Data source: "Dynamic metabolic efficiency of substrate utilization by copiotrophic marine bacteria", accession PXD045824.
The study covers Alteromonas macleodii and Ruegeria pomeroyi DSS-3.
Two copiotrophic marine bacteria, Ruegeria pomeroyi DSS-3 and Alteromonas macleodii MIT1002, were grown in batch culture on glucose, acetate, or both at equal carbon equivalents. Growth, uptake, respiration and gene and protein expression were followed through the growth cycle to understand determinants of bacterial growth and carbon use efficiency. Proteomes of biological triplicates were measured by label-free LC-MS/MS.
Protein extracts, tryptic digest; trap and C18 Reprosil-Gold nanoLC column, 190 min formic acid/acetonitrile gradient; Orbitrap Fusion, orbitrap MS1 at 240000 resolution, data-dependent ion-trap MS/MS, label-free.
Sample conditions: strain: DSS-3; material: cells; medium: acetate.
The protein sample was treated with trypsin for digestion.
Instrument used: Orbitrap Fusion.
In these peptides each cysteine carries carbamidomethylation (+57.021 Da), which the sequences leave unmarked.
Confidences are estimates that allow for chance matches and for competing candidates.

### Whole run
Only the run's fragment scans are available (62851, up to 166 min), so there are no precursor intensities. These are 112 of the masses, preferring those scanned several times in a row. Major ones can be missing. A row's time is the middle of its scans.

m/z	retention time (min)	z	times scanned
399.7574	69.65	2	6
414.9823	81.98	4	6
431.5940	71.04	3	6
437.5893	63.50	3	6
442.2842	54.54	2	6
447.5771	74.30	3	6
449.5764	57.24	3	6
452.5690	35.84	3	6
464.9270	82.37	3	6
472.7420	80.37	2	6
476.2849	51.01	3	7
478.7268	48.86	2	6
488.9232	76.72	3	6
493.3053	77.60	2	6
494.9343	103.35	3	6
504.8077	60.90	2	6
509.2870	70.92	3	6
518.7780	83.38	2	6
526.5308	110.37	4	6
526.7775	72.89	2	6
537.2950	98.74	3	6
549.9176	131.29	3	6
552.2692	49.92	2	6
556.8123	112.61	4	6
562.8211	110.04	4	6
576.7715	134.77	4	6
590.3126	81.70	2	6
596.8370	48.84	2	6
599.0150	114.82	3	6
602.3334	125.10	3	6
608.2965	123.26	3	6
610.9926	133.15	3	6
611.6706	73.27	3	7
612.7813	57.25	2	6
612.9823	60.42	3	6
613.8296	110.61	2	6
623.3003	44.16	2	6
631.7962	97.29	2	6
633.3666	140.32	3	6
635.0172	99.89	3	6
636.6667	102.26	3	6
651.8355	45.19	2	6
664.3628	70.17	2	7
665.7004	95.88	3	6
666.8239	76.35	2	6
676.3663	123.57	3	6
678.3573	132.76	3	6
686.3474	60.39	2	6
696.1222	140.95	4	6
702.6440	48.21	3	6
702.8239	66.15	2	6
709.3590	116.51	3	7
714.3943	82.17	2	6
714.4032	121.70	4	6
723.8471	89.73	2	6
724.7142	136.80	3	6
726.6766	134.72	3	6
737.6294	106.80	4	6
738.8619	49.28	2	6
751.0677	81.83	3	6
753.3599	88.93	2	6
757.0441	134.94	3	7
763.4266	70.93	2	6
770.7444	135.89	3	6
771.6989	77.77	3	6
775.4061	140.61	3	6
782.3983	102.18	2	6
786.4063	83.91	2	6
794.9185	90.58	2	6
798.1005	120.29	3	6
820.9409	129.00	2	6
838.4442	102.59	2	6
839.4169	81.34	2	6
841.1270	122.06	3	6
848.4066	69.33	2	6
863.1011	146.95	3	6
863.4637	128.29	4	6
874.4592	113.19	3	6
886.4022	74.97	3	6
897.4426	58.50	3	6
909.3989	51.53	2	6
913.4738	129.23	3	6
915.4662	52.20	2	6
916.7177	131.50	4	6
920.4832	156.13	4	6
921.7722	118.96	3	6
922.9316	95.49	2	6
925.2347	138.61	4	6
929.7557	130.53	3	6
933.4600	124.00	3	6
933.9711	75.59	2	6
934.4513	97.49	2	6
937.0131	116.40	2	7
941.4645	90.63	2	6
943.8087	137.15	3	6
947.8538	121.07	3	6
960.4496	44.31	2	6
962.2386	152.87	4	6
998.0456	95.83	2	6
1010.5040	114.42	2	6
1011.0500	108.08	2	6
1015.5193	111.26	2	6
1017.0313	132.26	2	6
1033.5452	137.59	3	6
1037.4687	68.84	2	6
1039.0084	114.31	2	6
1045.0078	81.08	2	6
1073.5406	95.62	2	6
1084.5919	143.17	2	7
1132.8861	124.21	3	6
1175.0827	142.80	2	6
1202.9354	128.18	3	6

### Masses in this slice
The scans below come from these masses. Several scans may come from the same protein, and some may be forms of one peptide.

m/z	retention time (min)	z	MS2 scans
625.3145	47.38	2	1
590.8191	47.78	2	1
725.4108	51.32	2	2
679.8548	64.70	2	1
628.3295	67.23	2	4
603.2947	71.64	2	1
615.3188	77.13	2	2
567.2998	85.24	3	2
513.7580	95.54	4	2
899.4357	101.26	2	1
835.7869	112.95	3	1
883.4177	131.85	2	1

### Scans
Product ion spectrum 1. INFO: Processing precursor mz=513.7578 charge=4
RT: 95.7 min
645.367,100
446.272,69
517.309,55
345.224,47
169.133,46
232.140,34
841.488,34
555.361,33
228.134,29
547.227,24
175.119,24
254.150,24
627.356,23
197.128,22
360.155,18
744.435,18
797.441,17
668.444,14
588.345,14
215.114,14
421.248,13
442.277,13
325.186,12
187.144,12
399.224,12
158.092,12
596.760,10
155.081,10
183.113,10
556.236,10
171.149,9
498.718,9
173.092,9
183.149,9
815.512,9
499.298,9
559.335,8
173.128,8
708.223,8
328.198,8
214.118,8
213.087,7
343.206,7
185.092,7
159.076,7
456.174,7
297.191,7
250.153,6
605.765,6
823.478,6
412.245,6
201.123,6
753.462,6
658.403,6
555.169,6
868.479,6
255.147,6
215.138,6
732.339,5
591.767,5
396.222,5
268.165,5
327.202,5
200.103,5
Candidates: none found

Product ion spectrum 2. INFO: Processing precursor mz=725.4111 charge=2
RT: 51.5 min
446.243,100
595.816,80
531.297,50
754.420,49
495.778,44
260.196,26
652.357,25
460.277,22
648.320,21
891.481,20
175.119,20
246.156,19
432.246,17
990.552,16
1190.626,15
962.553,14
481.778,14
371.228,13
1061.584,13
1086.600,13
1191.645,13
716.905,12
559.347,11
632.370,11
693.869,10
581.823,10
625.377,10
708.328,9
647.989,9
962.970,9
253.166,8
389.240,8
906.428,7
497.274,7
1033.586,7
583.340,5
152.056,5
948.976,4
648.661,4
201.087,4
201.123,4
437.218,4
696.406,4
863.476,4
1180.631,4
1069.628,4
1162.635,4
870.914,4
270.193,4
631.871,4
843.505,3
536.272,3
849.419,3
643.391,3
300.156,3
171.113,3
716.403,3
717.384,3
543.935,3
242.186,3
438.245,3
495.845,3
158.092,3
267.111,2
Candidates:
#1 IRGQVAEHVAELK (99%)
Peak labels: [(171.113, "int(VA)"), (201.087, "int(AE)"), (242.186, "y2-18"), (253.166, "b2-17"), (260.196, "y2"), (267.111, "int(EH)"), (270.193, "b2"), (300.156, "int(VAE)"), (371.228, "y3-18"), (389.240, "y3"), (438.245, "b4-17"), (446.243, "b8^2+"), (460.277, "y4"), (495.778, "b9^2+"), (531.297, "b10^2+"), (559.347, "y5"), (595.816, "b11^2+"), (625.377, "b6"), (652.357, "b12^2+"), (696.406, "y6"), (716.403, "precursor-18^2+"), (716.905, "precursor-17^2+"), (754.420, "b7"), (891.481, "b8"), (962.553, "a9"), (990.552, "b9"), (1033.586, "a10"), (1061.584, "b10"), (1162.635, "a11"), (1180.631, "y11"), (1190.626, "b11")]

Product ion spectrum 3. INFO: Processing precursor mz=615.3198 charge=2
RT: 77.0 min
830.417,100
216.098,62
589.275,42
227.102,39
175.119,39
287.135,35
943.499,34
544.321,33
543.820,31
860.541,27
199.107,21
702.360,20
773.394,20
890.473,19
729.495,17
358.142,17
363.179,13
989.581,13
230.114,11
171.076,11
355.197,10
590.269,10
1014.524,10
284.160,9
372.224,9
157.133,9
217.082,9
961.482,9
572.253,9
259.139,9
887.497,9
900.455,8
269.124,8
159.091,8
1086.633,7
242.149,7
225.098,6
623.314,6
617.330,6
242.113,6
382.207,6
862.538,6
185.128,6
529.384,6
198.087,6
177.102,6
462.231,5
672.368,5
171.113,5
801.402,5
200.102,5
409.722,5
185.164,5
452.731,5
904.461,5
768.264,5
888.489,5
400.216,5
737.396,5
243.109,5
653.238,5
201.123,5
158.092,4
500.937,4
Candidates:
#1 SGAALGALPEGMR (99%)
Peak labels: [(157.133, "int(AL-28)"), (158.092, "y1-17"), (171.113, "int(LG)"), (175.119, "y1"), (185.128, "int(AL)"), (198.087, "b3-18"), (199.107, "int(PE-28)"), (200.102, "int(GAA)"), (216.098, "b3"), (227.102, "int(PE)"), (242.149, "int(ALG)"), (259.139, "a4"), (269.124, "b4-18"), (287.135, "b4"), (363.179, "y3"), (372.224, "a5"), (382.207, "b5-18"), (400.216, "b5"), (572.253, "y5-17"), (589.275, "y5"), (702.360, "y6"), (773.394, "y7"), (830.417, "y8"), (943.499, "y9")]

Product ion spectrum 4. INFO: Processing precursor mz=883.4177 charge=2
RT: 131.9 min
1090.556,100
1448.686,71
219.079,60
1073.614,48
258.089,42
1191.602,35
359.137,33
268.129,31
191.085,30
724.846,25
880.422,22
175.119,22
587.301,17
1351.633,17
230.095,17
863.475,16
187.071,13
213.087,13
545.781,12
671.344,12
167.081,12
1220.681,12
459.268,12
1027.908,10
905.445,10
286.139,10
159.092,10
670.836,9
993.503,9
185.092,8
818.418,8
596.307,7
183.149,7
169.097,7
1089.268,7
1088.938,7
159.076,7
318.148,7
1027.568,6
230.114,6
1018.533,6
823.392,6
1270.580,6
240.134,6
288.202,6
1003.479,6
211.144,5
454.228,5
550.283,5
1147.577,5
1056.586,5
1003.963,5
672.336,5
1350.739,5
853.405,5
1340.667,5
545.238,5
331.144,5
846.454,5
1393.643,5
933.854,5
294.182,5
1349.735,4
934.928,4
Candidates:
#1 SMVPCTPLGCLMMLR (99%)
Peak labels: [(175.119, "y1"), (183.149, "int(PL-28)"), (191.085, "a2"), (211.144, "int(PL)"), (219.079, "b2"), (230.095, "int(PC-28)"), (258.089, "int(PC)"), (288.202, "y2"), (318.148, "b3"), (331.144, "int(LGC)"), (359.137, "int(PCT)"), (545.781, "y9^2+"), (550.283, "y4"), (587.301, "y10-18^2+"), (596.307, "y10^2+"), (724.846, "y12^2+"), (823.392, "y6"), (880.422, "y7"), (993.503, "y8"), (1090.556, "y9"), (1191.602, "y10"), (1351.633, "y11"), (1448.686, "y12")]

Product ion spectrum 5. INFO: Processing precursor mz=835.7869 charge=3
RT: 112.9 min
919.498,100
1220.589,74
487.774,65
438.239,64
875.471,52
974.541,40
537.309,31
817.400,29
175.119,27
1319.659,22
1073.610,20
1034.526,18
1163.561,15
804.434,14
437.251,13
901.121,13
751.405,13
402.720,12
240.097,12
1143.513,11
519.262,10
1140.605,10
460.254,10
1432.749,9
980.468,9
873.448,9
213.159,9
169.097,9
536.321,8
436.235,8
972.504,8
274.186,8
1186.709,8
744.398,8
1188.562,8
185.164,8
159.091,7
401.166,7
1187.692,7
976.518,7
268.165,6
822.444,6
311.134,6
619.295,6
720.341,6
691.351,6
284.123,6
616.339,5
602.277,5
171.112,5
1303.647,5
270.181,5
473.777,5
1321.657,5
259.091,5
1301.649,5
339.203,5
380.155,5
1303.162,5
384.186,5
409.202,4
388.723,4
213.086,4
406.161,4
Candidates:
#1 AGHGITPGLAVVLVGEDPASQVYVR (99%)
Peak labels: [(169.097, "int(PA)"), (171.112, "int(GI)"), (175.119, "y1"), (185.164, "int(VL-28)"), (213.086, "int(DP)"), (213.159, "int(VL)"), (268.165, "int(PGL)"), (270.181, "int(AVV)"), (274.186, "y2"), (284.123, "int(DPA)"), (339.203, "int(PGLA)"), (384.186, "int(PASQ)"), (401.166, "int(VGED)"), (402.720, "b9^2+"), (436.235, "b5"), (437.251, "y3"), (438.239, "b10^2+"), (460.254, "y8^2+"), (487.774, "b11^2+"), (519.262, "b6-18"), (536.321, "y4"), (537.309, "b12^2+"), (691.351, "b8"), (751.405, "y6"), (804.434, "b9"), (822.444, "y7"), (875.471, "b10"), (919.498, "y8"), (974.541, "b11"), (976.518, "b21-18^2+"), (1034.526, "y9"), (1073.610, "b12"), (1163.561, "y10"), (1220.589, "y11"), (1301.649, "y12-18"), (1319.659, "y12"), (1432.749, "y13")]

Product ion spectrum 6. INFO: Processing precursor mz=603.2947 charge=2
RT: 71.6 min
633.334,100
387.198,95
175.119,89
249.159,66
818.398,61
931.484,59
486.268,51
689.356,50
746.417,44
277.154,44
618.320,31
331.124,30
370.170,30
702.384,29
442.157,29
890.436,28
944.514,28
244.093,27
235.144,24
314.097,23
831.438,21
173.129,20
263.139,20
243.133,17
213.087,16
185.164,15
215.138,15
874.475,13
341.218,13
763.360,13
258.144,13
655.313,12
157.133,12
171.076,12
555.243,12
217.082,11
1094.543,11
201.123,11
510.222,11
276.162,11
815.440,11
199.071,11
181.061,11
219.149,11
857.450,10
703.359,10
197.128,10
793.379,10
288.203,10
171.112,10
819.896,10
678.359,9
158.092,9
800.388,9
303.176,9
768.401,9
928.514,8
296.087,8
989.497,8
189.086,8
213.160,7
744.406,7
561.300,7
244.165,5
Candidates:
#1 ESDQLFVPDR (99%)
Peak labels: [(158.092, "y1-17"), (175.119, "y1"), (189.086, "a2"), (199.071, "b2-18"), (217.082, "b2"), (314.097, "b3-18"), (331.124, "int(SDQ)"), (370.170, "y3-17"), (387.198, "y3"), (442.157, "b4-18"), (486.268, "y4"), (555.243, "b5-18"), (633.334, "y5"), (746.417, "y6"), (857.450, "y7-17"), (874.475, "y7"), (989.497, "y8")]

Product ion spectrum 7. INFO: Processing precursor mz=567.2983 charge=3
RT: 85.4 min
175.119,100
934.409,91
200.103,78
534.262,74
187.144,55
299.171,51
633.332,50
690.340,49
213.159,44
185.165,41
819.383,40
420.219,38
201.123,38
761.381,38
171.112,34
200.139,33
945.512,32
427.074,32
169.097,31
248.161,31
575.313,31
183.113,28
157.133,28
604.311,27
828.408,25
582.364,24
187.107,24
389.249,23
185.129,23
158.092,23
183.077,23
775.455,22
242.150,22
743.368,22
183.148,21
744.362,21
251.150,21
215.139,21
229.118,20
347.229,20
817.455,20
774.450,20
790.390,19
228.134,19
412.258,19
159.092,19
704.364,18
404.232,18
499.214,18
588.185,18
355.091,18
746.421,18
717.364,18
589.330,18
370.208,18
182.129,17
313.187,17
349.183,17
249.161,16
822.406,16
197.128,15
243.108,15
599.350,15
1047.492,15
Candidates:
#1 AQVLVAALDDDNQVTK (99%)
Peak labels: [(183.077, "b2-17"), (200.103, "b2"), (242.150, "int(VAA)"), (248.161, "y2"), (299.171, "b3"), (347.229, "y3"), (412.258, "b4"), (582.364, "b6"), (589.330, "y5"), (819.383, "y7"), (934.409, "y8"), (1047.492, "y9")]

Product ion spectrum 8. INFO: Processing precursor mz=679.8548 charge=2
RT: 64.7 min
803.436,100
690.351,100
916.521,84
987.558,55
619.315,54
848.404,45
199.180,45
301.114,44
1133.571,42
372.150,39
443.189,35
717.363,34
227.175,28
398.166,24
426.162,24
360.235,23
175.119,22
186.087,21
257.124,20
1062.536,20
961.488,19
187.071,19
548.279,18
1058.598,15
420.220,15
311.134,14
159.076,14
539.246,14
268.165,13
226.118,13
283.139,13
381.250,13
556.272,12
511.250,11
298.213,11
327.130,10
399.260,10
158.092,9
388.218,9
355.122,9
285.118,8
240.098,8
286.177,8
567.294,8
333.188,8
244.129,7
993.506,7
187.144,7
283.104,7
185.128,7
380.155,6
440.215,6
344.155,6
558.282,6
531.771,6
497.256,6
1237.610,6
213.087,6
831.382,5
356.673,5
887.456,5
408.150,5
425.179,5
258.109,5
Candidates:
#1 DANAALLAAQSGTR (99%)
Peak labels: [(158.092, "y1-17"), (159.076, "a2"), (175.119, "y1"), (185.128, "int(AL)"), (186.087, "int(AN)"), (187.071, "b2"), (257.124, "int(ANA)"), (283.104, "b3-18"), (301.114, "b3"), (333.188, "y3"), (344.155, "a4"), (355.122, "b4-17"), (372.150, "b4"), (420.220, "y4"), (425.179, "b5-18"), (426.162, "b5-17"), (443.189, "b5"), (539.246, "b6-17"), (548.279, "y5"), (556.272, "b6"), (619.315, "y6"), (690.351, "y7"), (803.436, "y8"), (916.521, "y9"), (987.558, "y10"), (1058.598, "y11")]
Likely also present: IIATLMGNADKGR/2 at m/z 680.37, with b2 227.175, b3 298.213, y3 360.235, b4 399.260, y7 717.363, y8 848.404, y9 961.488, y10 1062.536, y11 1133.571

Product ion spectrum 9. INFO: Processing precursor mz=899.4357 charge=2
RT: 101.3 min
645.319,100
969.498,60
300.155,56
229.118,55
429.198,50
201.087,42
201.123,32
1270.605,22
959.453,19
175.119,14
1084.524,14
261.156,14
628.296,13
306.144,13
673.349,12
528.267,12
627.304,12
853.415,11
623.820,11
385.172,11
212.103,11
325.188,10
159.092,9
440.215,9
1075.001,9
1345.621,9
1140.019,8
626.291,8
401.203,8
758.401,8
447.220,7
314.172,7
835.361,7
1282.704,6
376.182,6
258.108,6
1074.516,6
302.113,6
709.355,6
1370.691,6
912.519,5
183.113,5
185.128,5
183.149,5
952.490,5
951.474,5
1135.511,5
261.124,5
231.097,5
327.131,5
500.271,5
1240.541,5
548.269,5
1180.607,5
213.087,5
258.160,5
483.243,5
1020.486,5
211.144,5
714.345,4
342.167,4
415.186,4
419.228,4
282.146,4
Candidates:
#1 DLAEVWDPNIPTADNK (99%)
Peak labels: [(159.092, "imm. W"), (183.149, "int(IP-28)"), (185.128, "int(LA)"), (201.087, "int(AE)"), (201.123, "a2"), (211.144, "int(IP)"), (212.103, "int(PN)"), (213.087, "int(DP)"), (229.118, "b2"), (261.156, "y2"), (282.146, "b3-18"), (300.155, "b3"), (302.113, "int(WD)"), (314.172, "int(LAE)"), (325.188, "int(PNI)"), (327.131, "int(DPN)"), (376.182, "y3"), (385.172, "int(PTAD)"), (401.203, "a4"), (429.198, "b4"), (440.215, "int(DPNI)"), (447.220, "y4"), (500.271, "a5"), (528.267, "b5"), (548.269, "y5"), (627.304, "y6-18"), (628.296, "y6-17"), (645.319, "y6"), (714.345, "b6"), (758.401, "y7"), (969.498, "y9"), (1084.524, "y10"), (1270.605, "y11")]

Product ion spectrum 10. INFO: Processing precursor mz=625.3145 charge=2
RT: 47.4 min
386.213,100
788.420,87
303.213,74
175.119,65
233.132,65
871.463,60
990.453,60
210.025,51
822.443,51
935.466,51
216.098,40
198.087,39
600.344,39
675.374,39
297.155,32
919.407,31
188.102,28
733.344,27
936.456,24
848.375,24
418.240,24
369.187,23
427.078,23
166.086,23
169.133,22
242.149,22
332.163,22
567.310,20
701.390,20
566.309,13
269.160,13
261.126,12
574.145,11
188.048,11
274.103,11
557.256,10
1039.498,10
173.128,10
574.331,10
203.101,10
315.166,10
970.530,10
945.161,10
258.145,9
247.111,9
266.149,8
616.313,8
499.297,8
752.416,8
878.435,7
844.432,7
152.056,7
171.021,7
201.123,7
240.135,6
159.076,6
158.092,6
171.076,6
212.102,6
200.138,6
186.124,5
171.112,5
Candidates:
#1 NTVM[+15.9949]STTLPGGR (99%)
Peak labels: [(158.092, "y1-17"), (175.119, "y1"), (188.102, "a2"), (198.087, "b2-18"), (212.102, "int(PGG)"), (216.098, "b2"), (297.155, "b3-18"), (315.166, "b3"), (369.187, "y4-17"), (386.213, "y4"), (499.297, "y5"), (600.344, "y6"), (616.313, "precursor-18^2+"), (701.390, "y7"), (788.420, "y8"), (871.463, "y9-64"), (935.466, "y9"), (970.530, "y10-64")]
Likely also present: M[+15.9949]IAADAEDAATR/2 at m/z 625.79, with b2 261.126, b3 332.163, y4 418.240, y7 733.344, y8 848.375, y9 919.407, y10 990.453

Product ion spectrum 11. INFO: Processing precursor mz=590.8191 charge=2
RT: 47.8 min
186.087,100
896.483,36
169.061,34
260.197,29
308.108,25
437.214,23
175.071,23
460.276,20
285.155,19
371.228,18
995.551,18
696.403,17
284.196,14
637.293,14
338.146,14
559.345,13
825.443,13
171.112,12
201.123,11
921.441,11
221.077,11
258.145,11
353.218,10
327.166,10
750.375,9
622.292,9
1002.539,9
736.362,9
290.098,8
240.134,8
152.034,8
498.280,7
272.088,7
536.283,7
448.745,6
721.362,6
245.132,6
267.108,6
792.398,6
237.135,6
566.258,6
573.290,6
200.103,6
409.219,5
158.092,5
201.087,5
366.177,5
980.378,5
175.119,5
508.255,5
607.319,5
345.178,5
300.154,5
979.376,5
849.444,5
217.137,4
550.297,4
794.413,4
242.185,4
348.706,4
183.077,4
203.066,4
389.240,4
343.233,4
Relative to scan 2, this peptide measures about 269.18 Da lighter. The peaks in common include that scan's y2, y3, y4, y5 and y6. Moved by the same mass: that scan's b8 to 622.292 (b6 here), b9 to 721.362 (b7 here), b10 to 792.398 (b8 here), b11 to 921.441 (b9 here).
Candidates:
#1 GQVAEHVAELK (99%)
Peak labels: [(158.092, "a2"), (169.061, "b2-17"), (171.112, "int(VA)"), (183.077, "int(AE-18)"), (186.087, "b2"), (201.087, "int(AE)"), (237.135, "int(HV)"), (242.185, "y2-18"), (260.197, "y2"), (267.108, "int(EH)"), (285.155, "b3"), (300.154, "int(VAE)"), (338.146, "int(AEH)"), (348.706, "y6^2+"), (366.177, "int(EHV)"), (371.228, "y3-18"), (389.240, "y3"), (437.214, "int(VAEH)"), (448.745, "y8^2+"), (460.276, "y4"), (498.280, "y9^2+"), (559.345, "y5"), (622.292, "b6"), (696.403, "y6"), (721.362, "b7"), (792.398, "b8"), (825.443, "y7"), (896.483, "y8"), (921.441, "b9"), (995.551, "y9")]

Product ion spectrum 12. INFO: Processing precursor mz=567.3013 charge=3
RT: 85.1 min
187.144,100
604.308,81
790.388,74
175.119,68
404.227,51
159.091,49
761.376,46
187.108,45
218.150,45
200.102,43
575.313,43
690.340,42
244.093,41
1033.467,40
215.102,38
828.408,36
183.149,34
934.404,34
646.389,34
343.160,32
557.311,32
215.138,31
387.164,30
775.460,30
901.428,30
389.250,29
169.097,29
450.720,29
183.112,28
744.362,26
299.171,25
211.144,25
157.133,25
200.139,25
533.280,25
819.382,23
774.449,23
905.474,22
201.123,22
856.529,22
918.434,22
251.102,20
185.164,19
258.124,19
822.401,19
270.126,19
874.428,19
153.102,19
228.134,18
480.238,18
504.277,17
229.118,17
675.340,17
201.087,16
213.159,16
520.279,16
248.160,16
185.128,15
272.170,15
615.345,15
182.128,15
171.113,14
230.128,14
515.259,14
The same precursor as scan 7 and at about the same time. Shared peaks include scan 7's b2, b3, y2, y7 and y8.
Candidates:
#1 AQVLVAALDDDNQVTK (90%)
Peak labels: [(200.102, "b2"), (248.160, "y2"), (299.171, "b3"), (819.382, "y7"), (934.404, "y8")]
Likely also present: VDQWAEWAK/2 at m/z 566.77, with b2 215.102, y2 218.150, b3 343.160, y3 404.227, y5 604.308, y6 790.388, y8 1033.467

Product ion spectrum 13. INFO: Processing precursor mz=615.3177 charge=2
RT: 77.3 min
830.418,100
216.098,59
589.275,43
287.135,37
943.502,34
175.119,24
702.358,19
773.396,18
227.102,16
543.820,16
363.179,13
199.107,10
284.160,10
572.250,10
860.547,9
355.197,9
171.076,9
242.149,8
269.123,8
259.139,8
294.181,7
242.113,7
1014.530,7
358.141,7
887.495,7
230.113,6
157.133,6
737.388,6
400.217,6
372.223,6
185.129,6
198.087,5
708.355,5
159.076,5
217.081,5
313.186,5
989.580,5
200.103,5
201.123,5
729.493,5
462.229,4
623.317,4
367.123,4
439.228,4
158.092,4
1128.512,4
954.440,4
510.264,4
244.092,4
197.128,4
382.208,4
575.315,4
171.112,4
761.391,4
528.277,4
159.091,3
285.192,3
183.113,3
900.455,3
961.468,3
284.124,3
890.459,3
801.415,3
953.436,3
The same precursor as scan 3 and at about the same time. Shared peaks include that scan's b5, y1, y3, y5, y6, y7, y8 and y9.
Candidates:
#1 SGAALGALPEGMR (99%)
Peak labels: [(157.133, "int(AL-28)"), (158.092, "y1-17"), (171.112, "int(LG)"), (175.119, "y1"), (185.129, "int(AL)"), (198.087, "b3-18"), (199.107, "int(PE-28)"), (200.103, "int(GAA)"), (216.098, "b3"), (227.102, "int(PE)"), (242.149, "int(ALG)"), (259.139, "a4"), (269.123, "b4-18"), (284.124, "int(PEG)"), (287.135, "b4"), (313.186, "int(GAAL)"), (363.179, "y3"), (372.223, "a5"), (382.208, "b5-18"), (400.217, "b5"), (439.228, "b6-18"), (510.264, "b7-18"), (528.277, "b7"), (572.250, "y5-17"), (589.275, "y5"), (702.358, "y6"), (773.396, "y7"), (830.418, "y8"), (943.502, "y9"), (1014.530, "y10")]

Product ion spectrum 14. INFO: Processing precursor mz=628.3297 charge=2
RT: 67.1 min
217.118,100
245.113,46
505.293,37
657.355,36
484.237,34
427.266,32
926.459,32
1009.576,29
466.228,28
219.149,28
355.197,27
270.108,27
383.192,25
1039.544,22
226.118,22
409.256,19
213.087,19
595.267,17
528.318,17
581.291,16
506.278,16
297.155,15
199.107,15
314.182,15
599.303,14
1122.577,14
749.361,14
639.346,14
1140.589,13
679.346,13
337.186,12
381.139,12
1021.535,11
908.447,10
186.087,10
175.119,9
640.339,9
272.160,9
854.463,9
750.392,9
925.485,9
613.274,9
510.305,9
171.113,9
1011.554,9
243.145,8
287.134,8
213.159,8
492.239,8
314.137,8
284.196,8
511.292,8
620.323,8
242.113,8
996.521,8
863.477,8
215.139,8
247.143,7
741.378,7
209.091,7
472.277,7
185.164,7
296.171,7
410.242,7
Candidates:
#1 ANKLTEPDGLTP (99%)
Peak labels: [(171.113, "int(GL)"), (186.087, "b2"), (199.107, "y2-18"), (213.087, "int(PD)"), (215.139, "int(LT)"), (217.118, "y2"), (243.145, "int(NK)"), (270.108, "int(PDG)"), (272.160, "int(GLT)"), (296.171, "b3-18"), (297.155, "b3-17"), (314.182, "b3"), (383.192, "int(PDGL)"), (409.256, "b4-18"), (410.242, "b4-17"), (427.266, "b4"), (472.277, "int(KLTE)"), (484.237, "y5-18"), (510.305, "b5-18"), (511.292, "b5-17"), (528.318, "b5"), (581.291, "y6-18"), (599.303, "y6"), (639.346, "b6-18"), (657.355, "b6"), (908.447, "b9-18"), (926.459, "b9"), (1021.535, "b10-18"), (1039.544, "b10"), (1122.577, "b11-18"), (1140.589, "b11")]

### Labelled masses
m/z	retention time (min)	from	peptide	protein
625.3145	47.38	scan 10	NTVM[+15.9949]STTLPGGR	Methyltransferase, FkbM family (Q5LTQ7)
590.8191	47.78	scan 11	GQVAEHVAELK	folD1
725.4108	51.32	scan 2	IRGQVAEHVAELK	folD1
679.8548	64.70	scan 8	DANAALLAAQSGTR	Na/Pi-cotransporter family protein (Q5LWZ6)
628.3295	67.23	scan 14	ANKLTEPDGLTP	folD1
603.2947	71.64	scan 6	ESDQLFVPDR	Na/Pi-cotransporter family protein (Q5LWZ6)
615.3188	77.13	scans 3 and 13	SGAALGALPEGMR	Na/Pi-cotransporter family protein (Q5LWZ6)
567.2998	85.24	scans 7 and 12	AQVLVAALDDDNQVTK	Glutathione-regulated potassium-efflux system protein (Q5LTJ0)
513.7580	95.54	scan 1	not assigned	-
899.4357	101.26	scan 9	DLAEVWDPNIPTADNK	Glutathione-regulated potassium-efflux system protein (Q5LTJ0)
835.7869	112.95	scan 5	AGHGITPGLAVVLVGEDPASQVYVR	folD1
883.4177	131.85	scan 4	SMVPCTPLGCLMMLR	folD1

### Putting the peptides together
- Scans 2, 4, 5, 11 and 14: 5 peptides of Bifunctional protein FolD 1/3 (folD1, Q5LNV2). These scans cover residues 15-52, 137-151 and 285-296 of its 296 residues.
- Scans 3, 6, 8 and 13: 3 peptides of Na/Pi-cotransporter family protein (SPO0209, Q5LWZ6). These scans cover residues 347-356, 361-374 and 476-488 of its 564 residues.
- Scans 7, 9 and 12: 2 peptides of Glutathione-regulated potassium-efflux system protein (SPO1424, Q5LTJ0). These scans cover residues 488-503 and 581-596 of its 626 residues.